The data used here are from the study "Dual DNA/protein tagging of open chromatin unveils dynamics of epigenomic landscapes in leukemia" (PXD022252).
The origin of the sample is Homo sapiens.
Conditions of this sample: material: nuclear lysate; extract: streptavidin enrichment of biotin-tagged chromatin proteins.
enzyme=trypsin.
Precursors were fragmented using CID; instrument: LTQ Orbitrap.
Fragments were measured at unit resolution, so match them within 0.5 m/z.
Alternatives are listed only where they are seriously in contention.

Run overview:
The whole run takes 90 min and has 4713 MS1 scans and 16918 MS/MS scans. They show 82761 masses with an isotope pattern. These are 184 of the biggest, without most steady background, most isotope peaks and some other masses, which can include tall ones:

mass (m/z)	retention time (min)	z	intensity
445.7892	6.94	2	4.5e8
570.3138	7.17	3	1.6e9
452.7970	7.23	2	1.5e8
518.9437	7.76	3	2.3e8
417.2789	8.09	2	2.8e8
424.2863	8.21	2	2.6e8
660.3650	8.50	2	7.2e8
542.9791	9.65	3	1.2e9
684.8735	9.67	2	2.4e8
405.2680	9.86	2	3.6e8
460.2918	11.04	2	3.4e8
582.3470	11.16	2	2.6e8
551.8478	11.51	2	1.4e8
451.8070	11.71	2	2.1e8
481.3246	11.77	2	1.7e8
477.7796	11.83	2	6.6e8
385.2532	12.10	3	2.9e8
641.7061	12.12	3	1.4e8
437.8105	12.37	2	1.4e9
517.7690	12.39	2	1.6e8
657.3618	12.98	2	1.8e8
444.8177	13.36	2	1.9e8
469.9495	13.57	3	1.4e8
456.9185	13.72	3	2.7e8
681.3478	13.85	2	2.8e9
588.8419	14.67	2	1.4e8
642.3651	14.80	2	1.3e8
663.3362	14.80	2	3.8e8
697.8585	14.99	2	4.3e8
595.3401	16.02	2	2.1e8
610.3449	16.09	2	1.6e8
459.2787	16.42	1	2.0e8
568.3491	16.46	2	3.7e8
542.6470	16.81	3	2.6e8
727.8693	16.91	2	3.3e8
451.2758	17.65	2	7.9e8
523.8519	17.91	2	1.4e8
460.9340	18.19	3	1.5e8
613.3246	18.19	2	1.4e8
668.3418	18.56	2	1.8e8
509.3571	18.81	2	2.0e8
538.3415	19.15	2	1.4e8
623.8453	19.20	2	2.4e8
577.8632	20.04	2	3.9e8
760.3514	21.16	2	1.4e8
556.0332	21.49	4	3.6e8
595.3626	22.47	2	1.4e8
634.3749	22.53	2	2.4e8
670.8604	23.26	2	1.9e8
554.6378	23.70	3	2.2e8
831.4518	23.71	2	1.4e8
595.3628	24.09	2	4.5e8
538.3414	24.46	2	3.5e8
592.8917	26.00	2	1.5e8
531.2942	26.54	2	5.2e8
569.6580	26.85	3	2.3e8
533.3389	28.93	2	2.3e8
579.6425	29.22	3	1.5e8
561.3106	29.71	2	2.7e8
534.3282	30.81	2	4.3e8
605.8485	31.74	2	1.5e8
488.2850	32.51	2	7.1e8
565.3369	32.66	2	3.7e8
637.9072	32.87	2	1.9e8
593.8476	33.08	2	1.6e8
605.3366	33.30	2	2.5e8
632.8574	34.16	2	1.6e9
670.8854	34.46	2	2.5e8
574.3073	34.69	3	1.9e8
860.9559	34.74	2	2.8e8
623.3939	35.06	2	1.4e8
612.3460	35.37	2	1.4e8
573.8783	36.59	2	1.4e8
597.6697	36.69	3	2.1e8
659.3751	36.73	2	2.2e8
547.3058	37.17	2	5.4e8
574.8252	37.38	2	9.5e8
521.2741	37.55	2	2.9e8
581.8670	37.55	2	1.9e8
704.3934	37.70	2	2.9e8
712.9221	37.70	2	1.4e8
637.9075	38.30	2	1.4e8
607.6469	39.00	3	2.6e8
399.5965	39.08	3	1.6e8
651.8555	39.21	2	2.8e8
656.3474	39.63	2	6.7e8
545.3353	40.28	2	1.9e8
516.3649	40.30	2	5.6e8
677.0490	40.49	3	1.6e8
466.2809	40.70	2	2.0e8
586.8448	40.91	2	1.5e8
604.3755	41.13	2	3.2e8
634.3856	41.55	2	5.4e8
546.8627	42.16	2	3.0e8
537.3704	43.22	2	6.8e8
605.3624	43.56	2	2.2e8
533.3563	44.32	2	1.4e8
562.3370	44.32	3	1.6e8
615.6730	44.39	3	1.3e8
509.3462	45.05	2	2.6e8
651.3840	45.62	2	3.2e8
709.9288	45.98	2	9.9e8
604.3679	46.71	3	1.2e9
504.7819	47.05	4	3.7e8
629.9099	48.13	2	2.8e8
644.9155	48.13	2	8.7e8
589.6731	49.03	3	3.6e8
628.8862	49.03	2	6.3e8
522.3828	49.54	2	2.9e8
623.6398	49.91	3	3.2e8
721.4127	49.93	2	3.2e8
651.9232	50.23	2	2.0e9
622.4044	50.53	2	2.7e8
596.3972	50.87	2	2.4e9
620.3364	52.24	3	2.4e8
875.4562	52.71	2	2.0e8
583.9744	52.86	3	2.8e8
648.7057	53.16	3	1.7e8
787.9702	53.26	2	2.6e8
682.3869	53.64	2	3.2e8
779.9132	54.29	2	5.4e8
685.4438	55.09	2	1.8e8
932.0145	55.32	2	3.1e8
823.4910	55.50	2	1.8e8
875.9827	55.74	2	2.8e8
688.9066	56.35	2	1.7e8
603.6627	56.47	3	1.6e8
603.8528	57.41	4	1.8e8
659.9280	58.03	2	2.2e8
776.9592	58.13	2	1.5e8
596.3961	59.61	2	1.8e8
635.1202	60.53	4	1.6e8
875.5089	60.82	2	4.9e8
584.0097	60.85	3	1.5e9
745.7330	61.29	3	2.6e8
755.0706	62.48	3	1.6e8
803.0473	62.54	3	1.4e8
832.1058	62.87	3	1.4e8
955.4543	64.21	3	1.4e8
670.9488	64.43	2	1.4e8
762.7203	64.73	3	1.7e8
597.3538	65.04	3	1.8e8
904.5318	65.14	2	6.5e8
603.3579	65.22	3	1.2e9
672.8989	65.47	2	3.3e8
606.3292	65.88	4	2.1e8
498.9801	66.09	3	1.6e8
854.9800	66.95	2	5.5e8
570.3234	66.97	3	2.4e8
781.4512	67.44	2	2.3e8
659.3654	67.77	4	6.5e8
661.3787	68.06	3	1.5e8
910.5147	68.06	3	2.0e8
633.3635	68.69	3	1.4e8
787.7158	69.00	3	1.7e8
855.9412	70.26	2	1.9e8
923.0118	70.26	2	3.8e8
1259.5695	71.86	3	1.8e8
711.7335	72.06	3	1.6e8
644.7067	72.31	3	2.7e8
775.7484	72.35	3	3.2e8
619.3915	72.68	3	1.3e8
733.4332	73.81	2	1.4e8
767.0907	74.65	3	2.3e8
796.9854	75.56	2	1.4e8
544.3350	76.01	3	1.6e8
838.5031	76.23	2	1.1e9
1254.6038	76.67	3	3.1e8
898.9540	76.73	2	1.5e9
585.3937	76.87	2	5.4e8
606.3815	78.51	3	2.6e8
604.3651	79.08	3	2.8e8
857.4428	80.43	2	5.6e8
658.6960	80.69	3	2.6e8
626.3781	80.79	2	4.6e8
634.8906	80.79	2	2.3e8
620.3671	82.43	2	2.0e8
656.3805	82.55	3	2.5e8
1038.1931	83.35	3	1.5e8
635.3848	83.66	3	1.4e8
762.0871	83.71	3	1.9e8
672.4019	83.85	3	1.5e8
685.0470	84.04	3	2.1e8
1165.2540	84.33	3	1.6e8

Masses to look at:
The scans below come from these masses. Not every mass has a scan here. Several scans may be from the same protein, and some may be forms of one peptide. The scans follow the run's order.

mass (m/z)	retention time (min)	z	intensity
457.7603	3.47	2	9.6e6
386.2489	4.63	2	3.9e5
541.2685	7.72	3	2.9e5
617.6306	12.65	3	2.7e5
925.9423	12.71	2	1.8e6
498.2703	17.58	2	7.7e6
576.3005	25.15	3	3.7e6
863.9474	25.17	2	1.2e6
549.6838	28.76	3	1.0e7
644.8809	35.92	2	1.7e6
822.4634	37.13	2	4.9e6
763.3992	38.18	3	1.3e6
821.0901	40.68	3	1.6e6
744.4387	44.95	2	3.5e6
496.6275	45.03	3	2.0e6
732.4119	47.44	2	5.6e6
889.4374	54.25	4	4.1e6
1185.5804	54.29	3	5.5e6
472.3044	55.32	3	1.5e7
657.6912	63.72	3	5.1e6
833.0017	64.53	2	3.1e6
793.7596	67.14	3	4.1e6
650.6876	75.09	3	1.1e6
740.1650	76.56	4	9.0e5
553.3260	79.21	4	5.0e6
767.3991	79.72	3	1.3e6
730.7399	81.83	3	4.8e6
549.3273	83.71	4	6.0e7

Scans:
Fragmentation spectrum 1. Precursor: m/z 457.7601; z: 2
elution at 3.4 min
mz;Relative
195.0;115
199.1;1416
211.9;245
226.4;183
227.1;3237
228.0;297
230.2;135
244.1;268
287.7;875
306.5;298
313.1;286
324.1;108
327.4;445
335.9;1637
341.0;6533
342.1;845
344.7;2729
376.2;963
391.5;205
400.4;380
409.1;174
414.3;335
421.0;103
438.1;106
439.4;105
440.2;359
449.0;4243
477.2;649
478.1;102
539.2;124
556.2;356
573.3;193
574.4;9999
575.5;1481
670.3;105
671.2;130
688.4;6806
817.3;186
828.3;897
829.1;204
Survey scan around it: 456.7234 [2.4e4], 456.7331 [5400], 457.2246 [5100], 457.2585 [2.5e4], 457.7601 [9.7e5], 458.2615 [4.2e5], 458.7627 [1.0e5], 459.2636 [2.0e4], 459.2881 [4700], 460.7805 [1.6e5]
Annotation: no assignments
Possible sequences: unidentified

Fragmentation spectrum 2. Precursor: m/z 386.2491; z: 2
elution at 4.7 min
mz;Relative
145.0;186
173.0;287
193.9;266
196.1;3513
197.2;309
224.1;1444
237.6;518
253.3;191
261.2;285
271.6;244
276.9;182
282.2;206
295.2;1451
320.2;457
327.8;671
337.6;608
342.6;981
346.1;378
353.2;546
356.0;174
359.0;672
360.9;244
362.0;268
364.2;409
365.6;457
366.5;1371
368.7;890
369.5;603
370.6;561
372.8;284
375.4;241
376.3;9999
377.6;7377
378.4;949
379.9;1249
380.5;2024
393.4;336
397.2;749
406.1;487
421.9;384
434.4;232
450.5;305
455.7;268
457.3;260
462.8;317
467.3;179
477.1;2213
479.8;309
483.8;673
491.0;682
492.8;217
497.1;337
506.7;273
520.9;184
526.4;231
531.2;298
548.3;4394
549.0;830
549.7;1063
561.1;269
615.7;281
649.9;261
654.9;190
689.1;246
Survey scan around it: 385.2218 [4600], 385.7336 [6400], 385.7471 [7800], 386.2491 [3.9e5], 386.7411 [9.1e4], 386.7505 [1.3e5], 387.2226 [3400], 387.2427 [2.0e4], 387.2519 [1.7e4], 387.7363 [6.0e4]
Annotation: no assignments
Possible sequences: unknown

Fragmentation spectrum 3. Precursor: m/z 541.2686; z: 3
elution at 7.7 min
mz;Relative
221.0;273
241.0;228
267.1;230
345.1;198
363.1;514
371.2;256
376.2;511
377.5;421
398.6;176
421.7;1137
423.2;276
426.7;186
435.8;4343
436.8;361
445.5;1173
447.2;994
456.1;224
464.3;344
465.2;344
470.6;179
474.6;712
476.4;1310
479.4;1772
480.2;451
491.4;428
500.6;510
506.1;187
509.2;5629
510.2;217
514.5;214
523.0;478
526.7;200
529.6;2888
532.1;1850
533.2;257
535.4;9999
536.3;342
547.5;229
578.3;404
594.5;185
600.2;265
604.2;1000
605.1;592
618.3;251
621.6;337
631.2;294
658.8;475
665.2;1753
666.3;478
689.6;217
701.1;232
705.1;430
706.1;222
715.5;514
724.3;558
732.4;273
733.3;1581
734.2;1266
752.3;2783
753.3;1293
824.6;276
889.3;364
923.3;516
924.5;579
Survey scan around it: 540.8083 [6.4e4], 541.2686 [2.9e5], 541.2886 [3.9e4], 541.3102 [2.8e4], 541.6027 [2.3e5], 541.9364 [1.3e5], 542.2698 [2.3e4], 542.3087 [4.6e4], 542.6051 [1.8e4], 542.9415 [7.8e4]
Annotation: 363.1 [y3] | 665.2 [y6] | 752.3 [y7] | 889.3 [y8] | 445.5 [y8++] | 476.4 [b2] | 604.2 [b3] | 733.3 [b4] | 435.8 [b5++] | 479.4 [b6++] | 658.8 [b10++] | 724.3 [b11++] | 535.4 [p-H2O+++] | 666.3 [y6 isotope] | 753.3 [y7 isotope]
Possible sequences:
1) (tmt)-FVQEHSSSQGMR | 99%

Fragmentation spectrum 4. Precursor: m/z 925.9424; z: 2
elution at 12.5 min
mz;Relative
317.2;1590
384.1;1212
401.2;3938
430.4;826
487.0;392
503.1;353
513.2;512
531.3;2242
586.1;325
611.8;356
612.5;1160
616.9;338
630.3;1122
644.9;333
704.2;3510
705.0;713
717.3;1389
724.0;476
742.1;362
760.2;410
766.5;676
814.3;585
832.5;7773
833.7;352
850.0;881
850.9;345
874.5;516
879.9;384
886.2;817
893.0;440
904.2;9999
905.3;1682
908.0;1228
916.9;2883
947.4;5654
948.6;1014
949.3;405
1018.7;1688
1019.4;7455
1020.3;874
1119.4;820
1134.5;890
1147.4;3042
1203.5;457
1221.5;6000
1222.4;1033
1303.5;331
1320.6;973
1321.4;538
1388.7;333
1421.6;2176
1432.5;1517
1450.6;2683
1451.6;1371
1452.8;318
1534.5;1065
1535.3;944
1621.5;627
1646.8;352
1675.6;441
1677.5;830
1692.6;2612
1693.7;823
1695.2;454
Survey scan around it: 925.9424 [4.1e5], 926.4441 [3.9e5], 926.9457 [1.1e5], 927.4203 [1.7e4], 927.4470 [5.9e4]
Annotation: 401.2 [y3] | 704.2 [y6] | 904.2 [y8] | 1019.4 [y9] | 1134.5 [y10] | 1221.5 [y11] | 1320.6 [y12] | 1421.6 [y13] | 1534.5 [y14] | 317.2 [b1] | 430.4 [b2] | 531.3 [b3] | 630.3 [b4] | 717.3 [b5] | 832.5 [b6] | 947.4 [b7] | 1018.7 [b8] | 1147.4 [b9] | 1450.6 [b12] | 384.1 [y3-NH3] | 886.2 [y8-H2O] | 1203.5 [y11-H2O] | 612.5 [b4-H2O] | 814.3 [b6-H2O] | 1432.5 [b12-H2O] | 916.9 [p-H2O++] | 905.3 [y8 isotope] | 948.6 [b7 isotope] | 1020.3 [y9 isotope] | 1222.4 [y11 isotope] | 1451.6 [b12 isotope]
Possible sequences:
1) (tmt)-SLTVSDDAESSEPER | 99%

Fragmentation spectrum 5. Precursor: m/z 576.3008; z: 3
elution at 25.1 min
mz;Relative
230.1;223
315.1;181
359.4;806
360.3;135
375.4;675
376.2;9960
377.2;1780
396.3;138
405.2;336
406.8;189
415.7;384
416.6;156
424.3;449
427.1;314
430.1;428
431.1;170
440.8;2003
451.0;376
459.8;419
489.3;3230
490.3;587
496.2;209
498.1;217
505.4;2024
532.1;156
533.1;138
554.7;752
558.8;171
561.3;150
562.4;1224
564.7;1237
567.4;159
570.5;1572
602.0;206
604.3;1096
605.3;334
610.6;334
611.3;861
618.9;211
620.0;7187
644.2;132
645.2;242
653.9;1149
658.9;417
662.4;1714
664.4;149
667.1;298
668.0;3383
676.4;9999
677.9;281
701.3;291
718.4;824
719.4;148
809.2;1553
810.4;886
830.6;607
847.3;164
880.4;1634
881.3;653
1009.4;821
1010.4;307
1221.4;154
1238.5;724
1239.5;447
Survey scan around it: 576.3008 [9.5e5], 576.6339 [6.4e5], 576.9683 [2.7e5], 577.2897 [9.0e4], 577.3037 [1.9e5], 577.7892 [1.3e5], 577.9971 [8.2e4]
Annotation: 376.2 [y1] | 489.3 [y2] | 604.3 [y3] | 718.4 [y4] | 424.3 [y5++] | 459.8 [y6++] | 662.4 [b4] | 809.2 [b5] | 405.2 [b5++] | 880.4 [b6] | 440.8 [b6++] | 1009.4 [b7] | 505.4 [b7++] | 562.4 [b8++] | 1238.5 [b9] | 620.0 [b9++] | 676.4 [b10++] | 701.3 [y4-NH3] | 496.2 [b7-H2O++] | 570.5 [p-H2O+++] | 377.2 [y1 isotope] | 490.3 [y2 isotope] | 605.3 [y3 isotope] | 719.4 [y4 isotope] | 810.4 [b5 isotope] | 881.3 [b6 isotope] | 1010.4 [b7 isotope] | 1239.5 [b9 isotope]
Possible sequences:
1) (tmt)-EDTSFAENDIK(tmt) | 99%

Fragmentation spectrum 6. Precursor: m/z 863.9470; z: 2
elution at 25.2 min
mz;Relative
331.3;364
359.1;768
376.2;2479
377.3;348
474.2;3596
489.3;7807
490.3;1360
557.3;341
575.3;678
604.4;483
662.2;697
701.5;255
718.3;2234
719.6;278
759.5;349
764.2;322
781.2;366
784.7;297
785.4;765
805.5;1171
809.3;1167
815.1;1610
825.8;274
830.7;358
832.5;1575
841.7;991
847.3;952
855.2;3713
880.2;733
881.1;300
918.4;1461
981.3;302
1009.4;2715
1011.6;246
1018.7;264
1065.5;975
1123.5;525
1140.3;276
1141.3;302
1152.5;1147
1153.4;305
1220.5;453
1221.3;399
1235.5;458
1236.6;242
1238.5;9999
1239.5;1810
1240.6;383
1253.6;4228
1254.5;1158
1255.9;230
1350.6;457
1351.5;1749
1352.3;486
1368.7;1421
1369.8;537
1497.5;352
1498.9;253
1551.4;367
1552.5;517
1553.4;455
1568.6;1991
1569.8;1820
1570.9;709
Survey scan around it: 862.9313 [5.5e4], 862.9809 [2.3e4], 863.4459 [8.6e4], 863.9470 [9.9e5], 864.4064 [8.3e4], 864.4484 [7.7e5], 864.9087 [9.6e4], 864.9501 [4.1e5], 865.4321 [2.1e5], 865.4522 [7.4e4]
The same neutral mass as scan 5, in a different charge state and at about the same time. The peaks in common include scan 5's b5, b6, b7, b9, y1, y2, y3 and y4.
Annotation: 376.2 [y1] | 489.3 [y2] | 604.4 [y3] | 718.3 [y4] | 847.3 [y5] | 918.4 [y6] | 1065.5 [y7] | 1152.5 [y8] | 1253.6 [y9] | 1368.7 [y10] | 474.2 [b2] | 575.3 [b3] | 662.2 [b4] | 809.3 [b5] | 880.2 [b6] | 1009.4 [b7] | 1123.5 [b8] | 1238.5 [b9] | 1351.5 [b10] | 1235.5 [y9-H2O] | 1350.6 [y10-H2O] | 557.3 [b3-H2O] | 1220.5 [b9-H2O] | 331.3 [a1] | 855.2 [p-H2O++] | 377.3 [y1 isotope] | 490.3 [y2 isotope] | 881.1 [b6 isotope] | 1153.4 [y8 isotope] | 1239.5 [b9 isotope] | 1254.5 [y9 isotope] | 1369.8 [y10 isotope]
Possible sequences:
1) (tmt)-EDTSFAENDIK(tmt) | 99%

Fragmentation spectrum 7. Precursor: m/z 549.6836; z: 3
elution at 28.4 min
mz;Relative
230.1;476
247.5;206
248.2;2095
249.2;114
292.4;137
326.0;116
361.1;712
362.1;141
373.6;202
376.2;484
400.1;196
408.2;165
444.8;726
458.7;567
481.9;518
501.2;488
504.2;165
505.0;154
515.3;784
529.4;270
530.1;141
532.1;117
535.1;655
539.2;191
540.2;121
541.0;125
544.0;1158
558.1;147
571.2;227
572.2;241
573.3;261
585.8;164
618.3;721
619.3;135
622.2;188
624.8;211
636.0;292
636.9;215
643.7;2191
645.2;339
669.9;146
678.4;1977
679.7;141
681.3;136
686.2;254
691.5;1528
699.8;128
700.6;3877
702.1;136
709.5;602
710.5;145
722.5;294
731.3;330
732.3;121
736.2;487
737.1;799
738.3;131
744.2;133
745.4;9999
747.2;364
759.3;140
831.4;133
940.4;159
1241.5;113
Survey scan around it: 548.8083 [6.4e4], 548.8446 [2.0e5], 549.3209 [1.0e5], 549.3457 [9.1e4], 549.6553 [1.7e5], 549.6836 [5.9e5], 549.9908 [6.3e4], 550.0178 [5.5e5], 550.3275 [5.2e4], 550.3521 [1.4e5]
Annotation: no assignments
Possible sequences: no reliable match

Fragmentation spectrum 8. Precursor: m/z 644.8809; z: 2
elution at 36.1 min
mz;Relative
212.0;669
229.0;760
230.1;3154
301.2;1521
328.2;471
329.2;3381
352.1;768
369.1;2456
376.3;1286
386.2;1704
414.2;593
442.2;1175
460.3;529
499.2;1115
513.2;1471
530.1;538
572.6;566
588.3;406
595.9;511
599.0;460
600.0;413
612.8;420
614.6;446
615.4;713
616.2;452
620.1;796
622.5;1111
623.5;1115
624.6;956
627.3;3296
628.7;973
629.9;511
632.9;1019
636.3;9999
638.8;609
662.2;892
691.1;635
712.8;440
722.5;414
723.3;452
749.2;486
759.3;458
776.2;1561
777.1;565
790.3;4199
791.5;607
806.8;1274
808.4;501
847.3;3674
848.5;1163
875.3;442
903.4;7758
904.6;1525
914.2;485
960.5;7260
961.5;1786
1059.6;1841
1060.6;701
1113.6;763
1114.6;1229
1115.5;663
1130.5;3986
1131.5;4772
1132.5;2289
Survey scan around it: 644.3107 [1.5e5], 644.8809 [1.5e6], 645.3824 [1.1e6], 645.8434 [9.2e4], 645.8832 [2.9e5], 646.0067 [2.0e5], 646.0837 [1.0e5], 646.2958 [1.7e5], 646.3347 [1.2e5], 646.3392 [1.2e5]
Annotation: 386.2 [y3] | 499.2 [y4] | 662.2 [y5] | 776.2 [y6] | 847.3 [y7] | 960.5 [y8] | 329.2 [b1] | 442.2 [b2] | 513.2 [b3] | 627.3 [b4] | 790.3 [b5] | 903.4 [b6] | 1114.6 [b8] | 369.1 [y3-NH3] | 759.3 [y6-NH3] | 301.2 [a1] | 414.2 [a2] | 636.3 [p-H2O++] | 777.1 [y6 isotope] | 791.5 [b5 isotope] | 848.5 [y7 isotope] | 904.6 [b6 isotope] | 961.5 [y8 isotope] | 1115.5 [b8 isotope]
Possible sequences:
1) (tmt)-VIANYLPNR | 99%

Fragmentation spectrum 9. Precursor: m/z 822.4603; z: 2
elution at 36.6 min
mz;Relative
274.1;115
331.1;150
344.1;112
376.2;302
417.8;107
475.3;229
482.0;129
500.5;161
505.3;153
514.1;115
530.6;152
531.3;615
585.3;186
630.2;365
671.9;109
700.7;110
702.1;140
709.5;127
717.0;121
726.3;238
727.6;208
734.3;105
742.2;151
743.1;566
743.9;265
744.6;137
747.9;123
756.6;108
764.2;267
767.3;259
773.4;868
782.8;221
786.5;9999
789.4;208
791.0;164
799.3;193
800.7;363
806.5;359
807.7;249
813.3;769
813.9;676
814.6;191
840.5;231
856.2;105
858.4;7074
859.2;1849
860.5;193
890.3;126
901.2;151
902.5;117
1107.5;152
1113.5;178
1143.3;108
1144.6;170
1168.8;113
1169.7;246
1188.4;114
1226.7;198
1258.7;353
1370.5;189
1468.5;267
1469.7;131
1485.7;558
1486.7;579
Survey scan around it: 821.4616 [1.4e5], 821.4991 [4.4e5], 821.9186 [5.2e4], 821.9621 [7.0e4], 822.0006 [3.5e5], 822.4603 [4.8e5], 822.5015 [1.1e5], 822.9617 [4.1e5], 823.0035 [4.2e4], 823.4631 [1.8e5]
Annotation: 786.5 [y7] | 531.3 [b3] | 630.2 [b4] | 858.4 [b6] | 840.5 [b6-H2O] | 813.3 [p-H2O++] | 859.2 [b6 isotope]
Possible sequences:
1) (tmt)-TSLVLDPQTGEVR | 99%

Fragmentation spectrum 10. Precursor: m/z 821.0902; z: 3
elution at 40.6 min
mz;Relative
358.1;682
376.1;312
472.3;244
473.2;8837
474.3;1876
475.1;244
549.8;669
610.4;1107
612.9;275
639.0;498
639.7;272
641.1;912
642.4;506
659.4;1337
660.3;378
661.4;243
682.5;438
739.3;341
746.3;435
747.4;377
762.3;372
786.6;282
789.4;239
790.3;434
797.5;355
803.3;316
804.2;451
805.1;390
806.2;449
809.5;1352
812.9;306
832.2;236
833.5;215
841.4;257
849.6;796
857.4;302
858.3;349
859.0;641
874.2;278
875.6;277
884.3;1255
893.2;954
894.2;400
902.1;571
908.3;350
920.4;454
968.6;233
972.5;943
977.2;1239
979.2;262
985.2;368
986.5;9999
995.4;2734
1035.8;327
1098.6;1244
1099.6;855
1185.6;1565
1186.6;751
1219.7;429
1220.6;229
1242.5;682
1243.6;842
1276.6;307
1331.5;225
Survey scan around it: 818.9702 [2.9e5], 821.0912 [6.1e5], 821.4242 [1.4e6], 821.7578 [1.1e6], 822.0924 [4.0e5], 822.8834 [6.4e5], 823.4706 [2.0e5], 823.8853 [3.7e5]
Annotation: 376.1 [y1] | 473.2 [y2] | 659.4 [y3] | 746.3 [y4] | 833.5 [y5] | 920.4 [y6] | 1219.7 [y9] | 610.4 [y9++] | 1276.6 [y10] | 639.0 [y10++] | 682.5 [y11++] | 358.1 [b1] | 857.4 [b6] | 1098.6 [b8] | 1185.6 [b9] | 1242.5 [b10] | 893.2 [b16-H2O++] | 641.1 [b4 or y3-H2O] | 474.3 [y2 isotope] | 660.3 [y3 isotope] | 1099.6 [b8 isotope] | 1186.6 [b9 isotope] | 1220.6 [y9 isotope]
Possible sequences:
1) (tmt)-QPSVSEQLSGPSDSSSWPK(tmt) | 99%

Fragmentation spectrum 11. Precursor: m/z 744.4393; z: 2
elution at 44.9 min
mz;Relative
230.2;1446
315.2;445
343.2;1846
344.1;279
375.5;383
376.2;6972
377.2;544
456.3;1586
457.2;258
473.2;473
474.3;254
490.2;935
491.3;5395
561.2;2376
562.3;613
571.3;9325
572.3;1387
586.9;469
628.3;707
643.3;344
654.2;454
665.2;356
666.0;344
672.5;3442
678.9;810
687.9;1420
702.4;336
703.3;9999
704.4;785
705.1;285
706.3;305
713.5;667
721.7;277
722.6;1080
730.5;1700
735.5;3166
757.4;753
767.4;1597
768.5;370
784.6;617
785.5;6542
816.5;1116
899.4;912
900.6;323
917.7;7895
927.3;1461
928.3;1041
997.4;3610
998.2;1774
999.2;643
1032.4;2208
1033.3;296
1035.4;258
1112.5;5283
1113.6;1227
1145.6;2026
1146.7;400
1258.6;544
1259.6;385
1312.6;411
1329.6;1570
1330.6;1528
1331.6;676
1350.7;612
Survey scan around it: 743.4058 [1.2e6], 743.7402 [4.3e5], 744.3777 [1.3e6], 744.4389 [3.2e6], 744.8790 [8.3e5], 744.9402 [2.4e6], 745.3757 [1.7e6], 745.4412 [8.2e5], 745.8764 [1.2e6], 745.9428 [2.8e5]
Annotation: 376.2 [y1] | 491.3 [y2] | 703.3 [y4] | 816.5 [y5] | 917.7 [y6] | 1032.4 [y7] | 1145.6 [y8] | 343.2 [b1] | 456.3 [b2] | 571.3 [b3] | 672.5 [b4] | 785.5 [b5] | 997.4 [b7] | 1112.5 [b8] | 473.2 [y2-H2O] | 899.4 [y6-H2O] | 767.4 [b5-H2O] | 315.2 [a1] | 757.4 [a5] | 735.5 [p-H2O++] | 377.2 [y1 isotope] | 457.2 [b2 isotope] | 572.3 [b3 isotope] | 704.4 [y4 isotope] | 768.5 [b5-H2O isotope] | 998.2 [b7 isotope] | 1033.3 [y7 isotope] | 1113.6 [b8 isotope] | 1146.7 [y8 isotope]
Possible sequences:
1) (tmt)-LIDTIPDDK(tmt) | 99%

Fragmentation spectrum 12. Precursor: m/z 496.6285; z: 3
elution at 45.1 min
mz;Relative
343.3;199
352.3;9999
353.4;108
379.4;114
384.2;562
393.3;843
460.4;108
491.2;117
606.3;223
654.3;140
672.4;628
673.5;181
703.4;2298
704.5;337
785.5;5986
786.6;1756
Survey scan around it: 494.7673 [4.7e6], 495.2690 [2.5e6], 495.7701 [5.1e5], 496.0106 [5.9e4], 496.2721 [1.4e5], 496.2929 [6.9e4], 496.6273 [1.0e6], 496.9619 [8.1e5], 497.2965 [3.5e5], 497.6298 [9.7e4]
The same neutral mass as scan 11, in a different charge state and at about the same time. Recurring here: that scan's b4, b5 and y4.
Annotation: 606.3 [y3] | 703.4 [y4] | 352.3 [y4++] | 672.4 [b4] | 785.5 [b5] | 393.3 [b5++] | 384.2 [b5-H2O++] | 673.5 [b4 isotope] | 704.5 [y4 isotope] | 786.6 [b5 isotope]
Possible sequences:
1) (tmt)-LIDTIPDDK(tmt) | 99%

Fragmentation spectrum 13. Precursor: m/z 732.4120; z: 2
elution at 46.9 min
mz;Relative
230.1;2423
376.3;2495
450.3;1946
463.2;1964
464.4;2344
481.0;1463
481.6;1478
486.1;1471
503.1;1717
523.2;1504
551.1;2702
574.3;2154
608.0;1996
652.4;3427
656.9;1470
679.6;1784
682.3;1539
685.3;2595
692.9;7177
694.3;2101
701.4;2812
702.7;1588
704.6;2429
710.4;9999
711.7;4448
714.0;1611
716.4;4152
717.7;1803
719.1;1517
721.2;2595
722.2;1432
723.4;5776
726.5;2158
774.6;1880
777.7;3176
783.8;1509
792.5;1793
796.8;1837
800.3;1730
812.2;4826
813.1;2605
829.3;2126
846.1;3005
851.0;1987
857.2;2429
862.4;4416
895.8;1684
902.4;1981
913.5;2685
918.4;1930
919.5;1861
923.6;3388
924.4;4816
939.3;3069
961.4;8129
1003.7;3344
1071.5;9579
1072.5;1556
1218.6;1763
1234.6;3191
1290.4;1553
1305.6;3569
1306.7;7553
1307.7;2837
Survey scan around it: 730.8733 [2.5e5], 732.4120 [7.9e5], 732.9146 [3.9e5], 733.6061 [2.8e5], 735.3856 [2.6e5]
Annotation: 503.1 [y4] | 812.2 [y7] | 913.5 [y8] | 1071.5 [y10] | 450.3 [b2] | 551.1 [b3] | 652.4 [b4] | 862.4 [b6] | 961.4 [b7] | 1218.6 [b9] | 486.1 [y4-NH3] | 523.2 [a3] | 723.4 [p-H2O++] | 813.1 [y7 isotope] | 1072.5 [y10 isotope]
Possible sequences:
1) (tmt)-YGTTPLVWAAR | 99%

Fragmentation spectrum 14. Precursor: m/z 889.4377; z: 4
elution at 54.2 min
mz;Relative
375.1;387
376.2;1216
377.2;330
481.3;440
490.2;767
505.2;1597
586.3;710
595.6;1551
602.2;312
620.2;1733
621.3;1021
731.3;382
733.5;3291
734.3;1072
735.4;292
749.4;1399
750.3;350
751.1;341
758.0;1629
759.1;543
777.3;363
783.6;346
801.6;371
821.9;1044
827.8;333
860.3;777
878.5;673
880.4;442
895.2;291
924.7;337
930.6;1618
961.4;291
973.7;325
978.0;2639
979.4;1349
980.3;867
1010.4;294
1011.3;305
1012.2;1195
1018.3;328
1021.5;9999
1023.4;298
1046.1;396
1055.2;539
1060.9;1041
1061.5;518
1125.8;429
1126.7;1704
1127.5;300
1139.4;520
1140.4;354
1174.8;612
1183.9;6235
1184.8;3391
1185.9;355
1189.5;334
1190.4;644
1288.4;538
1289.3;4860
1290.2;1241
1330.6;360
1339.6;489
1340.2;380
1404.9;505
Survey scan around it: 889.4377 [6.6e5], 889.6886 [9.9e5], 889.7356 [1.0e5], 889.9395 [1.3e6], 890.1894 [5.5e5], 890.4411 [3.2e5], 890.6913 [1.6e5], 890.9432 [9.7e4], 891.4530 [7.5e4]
Annotation: 376.2 [y1] | 505.2 [y2] | 620.2 [y3] | 749.4 [y4] | 375.1 [y4++] | 878.5 [y5] | 979.4 [y6] | 490.2 [y6++] | 1189.5 [y8] | 758.0 [y11++] | 733.5 [b12++] | 1183.9 [b21++] | 602.2 [y3-H2O] | 731.3 [y4-H2O] | 860.3 [y5-H2O] | 961.4 [y6-H2O] | 1012.2 [b18-H2O++ or b18-NH3++] | 1060.9 [b19-NH3++ or b19-H2O++] | 377.2 [y1 isotope] | 750.3 [y4 isotope] | 980.3 [y6 isotope]
Possible sequences:
1) (tmt)-RGDVIDYSSSGVSTNDASPLDPITEEDEK(tmt) | 90%

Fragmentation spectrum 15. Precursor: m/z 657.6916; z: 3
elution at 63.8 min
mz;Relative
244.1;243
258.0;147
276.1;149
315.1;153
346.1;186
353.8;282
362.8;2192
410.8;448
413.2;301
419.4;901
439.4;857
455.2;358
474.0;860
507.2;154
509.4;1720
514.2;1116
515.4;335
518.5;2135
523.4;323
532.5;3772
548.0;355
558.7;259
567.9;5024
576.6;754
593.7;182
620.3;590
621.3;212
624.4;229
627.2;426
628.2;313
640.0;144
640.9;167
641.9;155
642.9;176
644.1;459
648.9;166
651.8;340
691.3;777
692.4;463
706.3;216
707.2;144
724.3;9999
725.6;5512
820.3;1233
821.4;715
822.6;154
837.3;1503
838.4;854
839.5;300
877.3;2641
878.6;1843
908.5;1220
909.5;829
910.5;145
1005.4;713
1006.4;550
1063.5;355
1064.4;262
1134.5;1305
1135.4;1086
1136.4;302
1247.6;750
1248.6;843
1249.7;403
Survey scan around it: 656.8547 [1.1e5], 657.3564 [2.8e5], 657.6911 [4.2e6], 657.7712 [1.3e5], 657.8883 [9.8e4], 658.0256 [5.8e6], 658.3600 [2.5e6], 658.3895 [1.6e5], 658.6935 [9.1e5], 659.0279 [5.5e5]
Annotation: 276.1 [y2] | 413.2 [y3] | 514.2 [y4] | 627.2 [y5] | 724.3 [y6] | 362.8 [y6++] | 837.3 [y7] | 419.4 [y7++] | 908.5 [y8] | 455.2 [y8++] | 548.0 [y9++] | 507.2 [b2] | 620.3 [b3] | 691.3 [b4] | 820.3 [b5] | 877.3 [b6] | 439.4 [b6++] | 1063.5 [b7] | 532.5 [b7++] | 1134.5 [b8] | 567.9 [b8++] | 1247.6 [b9] | 624.4 [b9++] | 706.3 [y6-H2O] | 523.4 [b7-H2O++] | 558.7 [b8-H2O++] | 515.4 [y4 isotope] | 621.3 [b3 isotope] | 821.4 [b5 isotope] | 838.4 [y7 isotope] | 909.5 [y8 isotope] | 1064.4 [b7 isotope] | 1135.4 [b8 isotope]
Possible sequences:
1) (tmt)-NYLAEGWALPITHTR | 99%

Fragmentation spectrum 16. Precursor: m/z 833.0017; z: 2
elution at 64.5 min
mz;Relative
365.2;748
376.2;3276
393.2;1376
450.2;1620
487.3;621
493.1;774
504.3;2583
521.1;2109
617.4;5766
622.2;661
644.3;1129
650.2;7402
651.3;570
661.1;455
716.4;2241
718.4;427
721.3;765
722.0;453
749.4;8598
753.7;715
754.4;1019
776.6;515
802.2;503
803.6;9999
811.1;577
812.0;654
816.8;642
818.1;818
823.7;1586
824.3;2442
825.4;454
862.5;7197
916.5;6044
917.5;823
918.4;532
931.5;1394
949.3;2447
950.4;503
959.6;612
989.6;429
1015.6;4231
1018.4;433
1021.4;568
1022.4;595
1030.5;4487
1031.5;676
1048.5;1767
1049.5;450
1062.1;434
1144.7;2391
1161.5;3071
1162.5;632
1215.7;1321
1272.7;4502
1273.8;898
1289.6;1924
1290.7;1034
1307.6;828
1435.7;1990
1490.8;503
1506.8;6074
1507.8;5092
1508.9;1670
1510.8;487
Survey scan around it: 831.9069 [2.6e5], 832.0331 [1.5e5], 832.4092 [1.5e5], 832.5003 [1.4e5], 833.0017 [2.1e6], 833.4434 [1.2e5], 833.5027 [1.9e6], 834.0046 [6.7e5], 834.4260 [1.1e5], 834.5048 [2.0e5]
Annotation: 376.2 [y1] | 504.3 [y2] | 617.4 [y3] | 716.4 [y4] | 803.6 [y5] | 916.5 [y6] | 1015.6 [y7] | 1144.7 [y8] | 1215.7 [y9] | 1272.7 [y10] | 393.2 [b1] | 450.2 [b2] | 521.1 [b3] | 650.2 [b4] | 749.4 [b5] | 862.5 [b6] | 949.3 [b7] | 1048.5 [b8] | 1161.5 [b9] | 1289.6 [b10] | 487.3 [y2-NH3] | 931.5 [b7-H2O] | 1030.5 [b8-H2O] | 365.2 [a1] | 493.1 [a3] | 622.2 [a4] | 721.3 [a5] | 651.3 [b4 isotope] | 917.5 [y6 isotope] | 950.4 [b7 isotope] | 1031.5 [b8-H2O isotope] | 1049.5 [b8 isotope] | 1162.5 [b9 isotope] | 1273.8 [y10 isotope] | 1290.7 [b10 isotope]
Possible sequences:
1) (tmt)-YGAEVISVLQK(tmt) | 99%

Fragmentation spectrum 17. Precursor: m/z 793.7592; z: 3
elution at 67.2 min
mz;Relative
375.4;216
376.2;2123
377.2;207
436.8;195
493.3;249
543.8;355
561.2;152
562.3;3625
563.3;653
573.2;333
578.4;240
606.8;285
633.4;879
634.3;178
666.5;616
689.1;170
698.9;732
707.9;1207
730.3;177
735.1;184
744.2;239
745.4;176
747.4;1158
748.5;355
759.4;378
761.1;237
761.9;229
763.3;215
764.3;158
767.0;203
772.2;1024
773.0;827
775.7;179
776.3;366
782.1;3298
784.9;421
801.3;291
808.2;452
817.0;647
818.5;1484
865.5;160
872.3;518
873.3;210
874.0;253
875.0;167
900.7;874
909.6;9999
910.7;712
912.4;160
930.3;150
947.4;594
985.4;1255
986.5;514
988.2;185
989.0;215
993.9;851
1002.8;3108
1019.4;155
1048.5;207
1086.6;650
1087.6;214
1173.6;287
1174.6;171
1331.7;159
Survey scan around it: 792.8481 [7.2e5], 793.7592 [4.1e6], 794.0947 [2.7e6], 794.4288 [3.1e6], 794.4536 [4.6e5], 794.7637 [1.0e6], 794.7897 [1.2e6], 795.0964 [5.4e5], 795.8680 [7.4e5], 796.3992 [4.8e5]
Annotation: 376.2 [y1] | 562.3 [y2] | 633.4 [y3] | 747.4 [y4] | 818.5 [y5] | 947.4 [y6] | 1048.5 [y7] | 573.2 [b3] | 759.4 [b4] | 872.3 [b5] | 985.4 [b6] | 1086.6 [b7] | 1173.6 [b8] | 1331.7 [b10] | 666.5 [b10++] | 817.0 [b13++] | 874.0 [b14++] | 909.6 [b15++] | 1002.8 [b16++] | 578.4 [b8-H2O++] | 606.8 [b9-H2O++] | 707.9 [b11-H2O++] | 772.2 [b12-H2O++] | 900.7 [b15-H2O++] | 993.9 [b16-H2O++ or b16-NH3++] | 377.2 [y1 isotope] | 563.3 [y2 isotope] | 634.3 [y3 isotope] | 748.5 [y4 isotope] | 873.3 [b5 isotope] | 986.5 [b6 isotope] | 1087.6 [b7 isotope] | 1174.6 [b8 isotope]
Possible sequences:
1) (tmt)-NTQWLLTSGTTEANAWK(tmt) | 99%

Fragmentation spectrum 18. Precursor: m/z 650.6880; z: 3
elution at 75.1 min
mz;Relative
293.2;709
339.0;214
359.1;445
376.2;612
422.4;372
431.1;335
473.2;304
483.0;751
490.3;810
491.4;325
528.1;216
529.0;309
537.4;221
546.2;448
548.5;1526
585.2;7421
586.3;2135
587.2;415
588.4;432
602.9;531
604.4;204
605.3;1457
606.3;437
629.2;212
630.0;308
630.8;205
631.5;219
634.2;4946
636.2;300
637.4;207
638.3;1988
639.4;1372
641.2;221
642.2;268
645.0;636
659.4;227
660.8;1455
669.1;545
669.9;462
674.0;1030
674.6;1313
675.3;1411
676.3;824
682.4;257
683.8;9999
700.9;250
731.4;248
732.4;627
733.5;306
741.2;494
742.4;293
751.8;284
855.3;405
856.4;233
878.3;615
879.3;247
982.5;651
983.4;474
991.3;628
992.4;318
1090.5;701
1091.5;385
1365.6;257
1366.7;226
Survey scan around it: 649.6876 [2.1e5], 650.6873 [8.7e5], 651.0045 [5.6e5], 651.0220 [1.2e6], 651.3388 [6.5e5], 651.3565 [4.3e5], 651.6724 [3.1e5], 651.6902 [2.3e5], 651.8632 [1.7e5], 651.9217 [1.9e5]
Annotation: 359.1 [y3] | 585.2 [y5] | 741.2 [y7] | 855.3 [y8] | 490.3 [b2] | 732.4 [b4] | 982.5 [b6] | 548.5 [b7++] | 605.3 [b8++] | 634.2 [b9++] | 1365.6 [b10] | 683.8 [b10++] | 674.6 [b10-H2O++] | 491.4 [b2 isotope] | 586.3 [y5 isotope] | 733.5 [b4 isotope] | 742.4 [y7 isotope] | 856.4 [y8 isotope] | 983.4 [b6 isotope] | 1366.7 [b10 isotope]
Possible sequences:
1) (tmt)-FLELSYLNGVPEPSR | 99%

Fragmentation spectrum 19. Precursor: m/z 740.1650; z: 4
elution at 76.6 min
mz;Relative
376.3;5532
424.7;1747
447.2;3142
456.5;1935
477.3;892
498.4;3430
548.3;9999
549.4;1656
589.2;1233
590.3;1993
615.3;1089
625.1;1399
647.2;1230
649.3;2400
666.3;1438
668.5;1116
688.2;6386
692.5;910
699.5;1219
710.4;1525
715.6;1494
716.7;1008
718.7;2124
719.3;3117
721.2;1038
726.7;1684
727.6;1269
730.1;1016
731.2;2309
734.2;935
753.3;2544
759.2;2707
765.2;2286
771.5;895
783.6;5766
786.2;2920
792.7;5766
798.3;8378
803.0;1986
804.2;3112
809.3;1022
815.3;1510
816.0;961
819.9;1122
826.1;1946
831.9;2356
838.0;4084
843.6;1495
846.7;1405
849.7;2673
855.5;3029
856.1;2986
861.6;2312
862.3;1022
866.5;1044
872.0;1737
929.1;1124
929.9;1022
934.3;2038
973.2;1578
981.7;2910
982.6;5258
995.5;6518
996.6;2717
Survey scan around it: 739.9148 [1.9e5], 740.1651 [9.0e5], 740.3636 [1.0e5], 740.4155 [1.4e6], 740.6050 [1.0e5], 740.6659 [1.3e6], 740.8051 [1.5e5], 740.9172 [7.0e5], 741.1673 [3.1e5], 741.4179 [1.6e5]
Annotation: 376.3 [y1] | 447.2 [y2] | 548.3 [y3] | 803.0 [y13++] | 666.3 [b4] | 866.5 [b6] | 995.5 [b7] | 792.7 [b13++] | 783.6 [b13-H2O++] | 549.4 [y3 isotope] | 996.6 [b7 isotope]
Possible sequences:
1) (tmt)-ILPISLEPSSSTEPTQSNLSVTAK(tmt) | 99%

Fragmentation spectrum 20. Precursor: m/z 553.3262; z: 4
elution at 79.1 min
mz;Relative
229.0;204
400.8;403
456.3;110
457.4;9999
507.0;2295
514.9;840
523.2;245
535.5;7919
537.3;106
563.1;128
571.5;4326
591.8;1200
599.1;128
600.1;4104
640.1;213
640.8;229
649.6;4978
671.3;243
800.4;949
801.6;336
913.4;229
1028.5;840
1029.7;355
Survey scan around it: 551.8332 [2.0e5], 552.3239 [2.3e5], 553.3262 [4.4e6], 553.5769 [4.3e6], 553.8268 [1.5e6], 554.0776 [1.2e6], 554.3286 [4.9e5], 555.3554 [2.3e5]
Annotation: 523.2 [y2] | 507.0 [y7++] | 535.5 [y8++] | 591.8 [y9++] | 671.3 [b5] | 800.4 [b6] | 400.8 [b6++] | 1028.5 [b8] | 514.9 [b8++] | 571.5 [b9++] | 600.1 [b10++] | 457.4 [y6++ or b7++] | 649.6 [y10++ or b11++] | 1029.7 [b8 isotope]
Possible sequences:
1) (tmt)-LGSIAEIDLGVPPPVM(ox)K(tmt) | 99%

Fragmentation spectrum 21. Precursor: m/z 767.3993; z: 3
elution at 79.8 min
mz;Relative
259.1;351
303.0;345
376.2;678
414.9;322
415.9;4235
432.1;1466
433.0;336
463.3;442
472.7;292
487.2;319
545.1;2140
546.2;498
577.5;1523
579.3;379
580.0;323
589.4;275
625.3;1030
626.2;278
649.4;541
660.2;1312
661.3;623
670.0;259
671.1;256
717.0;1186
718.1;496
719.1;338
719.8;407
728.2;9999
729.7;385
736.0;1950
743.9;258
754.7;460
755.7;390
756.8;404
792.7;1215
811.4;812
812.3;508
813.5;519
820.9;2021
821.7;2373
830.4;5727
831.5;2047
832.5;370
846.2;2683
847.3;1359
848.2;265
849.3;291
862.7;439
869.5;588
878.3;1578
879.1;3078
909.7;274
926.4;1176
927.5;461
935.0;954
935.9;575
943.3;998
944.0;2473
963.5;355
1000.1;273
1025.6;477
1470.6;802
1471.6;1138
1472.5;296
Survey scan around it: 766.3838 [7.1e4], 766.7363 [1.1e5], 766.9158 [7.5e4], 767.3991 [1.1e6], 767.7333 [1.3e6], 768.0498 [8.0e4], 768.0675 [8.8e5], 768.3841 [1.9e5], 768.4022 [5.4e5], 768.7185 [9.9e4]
Annotation: 376.2 [y1] | 463.3 [y2] | 577.5 [y3] | 830.4 [y6] | 415.9 [y6++] | 579.3 [y9++] | 728.2 [y12++] | 792.7 [y13++] | 820.9 [y14++] | 878.3 [y15++] | 935.0 [y16++] | 303.0 [b2] | 432.1 [b3] | 545.1 [b4] | 660.2 [b5] | 717.0 [b6] | 846.2 [b7] | 943.3 [b8] | 1470.6 [b13] | 736.0 [b13++] | 869.5 [y15-H2O++] | 433.0 [b3 isotope] | 546.2 [b4 isotope] | 661.3 [b5 isotope] | 718.1 [b6 isotope] | 831.5 [y6 isotope] | 847.3 [b7 isotope]
Possible sequences:
1) (ac)-MEELDGEPTVTLIPGVNSK(tmt) | 99%

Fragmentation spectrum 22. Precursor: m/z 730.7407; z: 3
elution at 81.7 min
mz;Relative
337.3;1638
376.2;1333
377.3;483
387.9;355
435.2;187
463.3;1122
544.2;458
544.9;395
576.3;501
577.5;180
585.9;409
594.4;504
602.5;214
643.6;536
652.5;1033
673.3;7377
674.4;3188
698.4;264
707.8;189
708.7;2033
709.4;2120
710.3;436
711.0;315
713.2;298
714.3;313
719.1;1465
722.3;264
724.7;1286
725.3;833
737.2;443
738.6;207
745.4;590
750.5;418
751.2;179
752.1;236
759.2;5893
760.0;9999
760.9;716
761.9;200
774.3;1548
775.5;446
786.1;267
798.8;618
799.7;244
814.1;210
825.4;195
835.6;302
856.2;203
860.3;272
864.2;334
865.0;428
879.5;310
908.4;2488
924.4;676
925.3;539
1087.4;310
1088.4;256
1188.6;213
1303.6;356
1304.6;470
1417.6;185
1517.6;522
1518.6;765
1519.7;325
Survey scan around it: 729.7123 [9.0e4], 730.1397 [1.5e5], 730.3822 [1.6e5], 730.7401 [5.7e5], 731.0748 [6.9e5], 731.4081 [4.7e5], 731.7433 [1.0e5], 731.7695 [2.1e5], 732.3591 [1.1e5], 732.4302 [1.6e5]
Annotation: 376.2 [y1] | 463.3 [y2] | 576.3 [y3] | 673.3 [y4] | 337.3 [y4++] | 774.3 [y5] | 387.9 [y5++] | 825.4 [b5] | 924.4 [b6] | 1087.4 [b7] | 1188.6 [b8] | 1303.6 [b9] | 652.5 [b9++] | 708.7 [b10++] | 1517.6 [b11] | 759.2 [b11++] | 908.4 [b14++] | 750.5 [b11-H2O++] | 798.8 [b12-H2O++] | 724.7 [p-H2O+++] | 577.5 [y3 isotope] | 674.4 [y4 isotope] | 775.5 [y5 isotope] | 1088.4 [b7 isotope]
Possible sequences:
1) (tmt)-FYVADVYTDLTPLSK(tmt) | 99%

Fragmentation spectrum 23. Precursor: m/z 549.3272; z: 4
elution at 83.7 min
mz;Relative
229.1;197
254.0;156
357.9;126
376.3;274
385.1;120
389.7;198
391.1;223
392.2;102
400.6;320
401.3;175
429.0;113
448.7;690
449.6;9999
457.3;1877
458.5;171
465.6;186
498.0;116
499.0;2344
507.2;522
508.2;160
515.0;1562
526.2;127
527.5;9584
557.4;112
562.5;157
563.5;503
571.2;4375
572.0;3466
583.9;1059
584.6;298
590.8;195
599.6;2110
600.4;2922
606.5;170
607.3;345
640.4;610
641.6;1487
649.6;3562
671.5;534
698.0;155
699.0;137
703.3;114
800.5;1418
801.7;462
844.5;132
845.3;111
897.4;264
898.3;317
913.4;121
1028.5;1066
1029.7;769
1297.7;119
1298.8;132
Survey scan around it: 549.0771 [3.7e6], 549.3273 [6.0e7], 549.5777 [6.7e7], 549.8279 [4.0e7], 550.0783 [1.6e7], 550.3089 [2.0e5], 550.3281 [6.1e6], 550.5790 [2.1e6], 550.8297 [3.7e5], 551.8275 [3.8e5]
Against scan 20, this peptide measures about 16.00 Da lighter. Recurring here: that scan's b5, b8, b8++, b9++ and b10++. Moved by the same mass, divided by the ion's charge: that scan's y2 to 507.2, y7++ to 499.0, y8++ to 527.5, y9++ to 583.9.
Annotation: 376.3 [y1] | 507.2 [y2] | 897.4 [y6] | 449.6 [y6++] | 499.0 [y7++] | 527.5 [y8++] | 583.9 [y9++] | 641.6 [y10++] | 898.3 [y15++] | 600.4 [b4] | 671.5 [b5] | 457.3 [b7++] | 1028.5 [b8] | 515.0 [b8++] | 571.2 [b9++] | 599.6 [b10++] | 649.6 [b11++] | 640.4 [b11-H2O++] | 800.5 [y5 or b6] | 508.2 [y2 isotope]
Possible sequences:
1) (tmt)-LGSIAEIDLGVPPPVMK(tmt) | 99%

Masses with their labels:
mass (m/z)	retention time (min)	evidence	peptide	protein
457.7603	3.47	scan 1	unknown	-
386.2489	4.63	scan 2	unknown	-
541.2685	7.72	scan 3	(tmt)-FVQEHSSSQGMR	BLM
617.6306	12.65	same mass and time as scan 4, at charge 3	(tmt)-SLTVSDDAESSEPER	BOD1L1
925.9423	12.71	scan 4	(tmt)-SLTVSDDAESSEPER	BOD1L1
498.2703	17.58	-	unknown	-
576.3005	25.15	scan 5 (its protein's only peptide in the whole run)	(tmt)-EDTSFAENDIK(tmt)	BRCA1 (rests on one peptide)
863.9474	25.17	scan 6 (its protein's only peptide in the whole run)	(tmt)-EDTSFAENDIK(tmt)	BRCA1 (rests on one peptide)
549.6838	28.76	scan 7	unknown	-
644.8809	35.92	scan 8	(tmt)-VIANYLPNR	MYB
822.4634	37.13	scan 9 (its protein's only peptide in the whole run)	(tmt)-TSLVLDPQTGEVR	SIX5 (rests on one peptide)
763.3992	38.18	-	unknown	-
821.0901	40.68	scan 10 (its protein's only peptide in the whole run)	(tmt)-QPSVSEQLSGPSDSSSWPK(tmt)	ICE2 (rests on one peptide)
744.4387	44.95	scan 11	(tmt)-LIDTIPDDK(tmt)	BLM
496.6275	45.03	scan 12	(tmt)-LIDTIPDDK(tmt)	BLM
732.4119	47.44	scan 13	(tmt)-YGTTPLVWAAR	KIDINS220
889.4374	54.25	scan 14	(tmt)-RGDVIDYSSSGVSTNDASPLDPITEEDEK(tmt)	KIDINS220
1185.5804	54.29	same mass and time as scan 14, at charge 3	(tmt)-RGDVIDYSSSGVSTNDASPLDPITEEDEK(tmt)	KIDINS220
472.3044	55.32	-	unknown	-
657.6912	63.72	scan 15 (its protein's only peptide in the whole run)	(tmt)-NYLAEGWALPITHTR	TRAPPC10 (rests on one peptide)
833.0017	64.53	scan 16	(tmt)-YGAEVISVLQK(tmt)	BLM
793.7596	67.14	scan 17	(tmt)-NTQWLLTSGTTEANAWK(tmt)	Streptavidin (P22629) of Streptomyces avidinii, a contaminant
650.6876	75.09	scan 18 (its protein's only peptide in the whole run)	(tmt)-FLELSYLNGVPEPSR	KHDRBS1 (rests on one peptide)
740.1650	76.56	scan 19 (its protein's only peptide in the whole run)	(tmt)-ILPISLEPSSSTEPTQSNLSVTAK(tmt)	RBM18 (rests on one peptide)
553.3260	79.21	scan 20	(tmt)-LGSIAEIDLGVPPPVM(ox)K(tmt)	SRRT
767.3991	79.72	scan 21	(ac)-MEELDGEPTVTLIPGVNSK(tmt)	NUP85
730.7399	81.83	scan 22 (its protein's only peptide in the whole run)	(tmt)-FYVADVYTDLTPLSK(tmt)	DICER1 (rests on one peptide)
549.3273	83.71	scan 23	(tmt)-LGSIAEIDLGVPPPVMK(tmt)	SRRT

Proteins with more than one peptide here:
- Scans 3, 11, 12 and 16: 3 peptides of RecQ-like DNA helicase BLM (BLM, P54132). These scans cover residues 382-390, 1087-1098 and 1274-1284 of its 1417 residues.
- Scans 13 and 14: 2 peptides of Kinase D-interacting substrate of 220 kDa (KIDINS220, Q9ULH0). These scans cover residues 169-179 and 1454-1482 of its 1771 residues.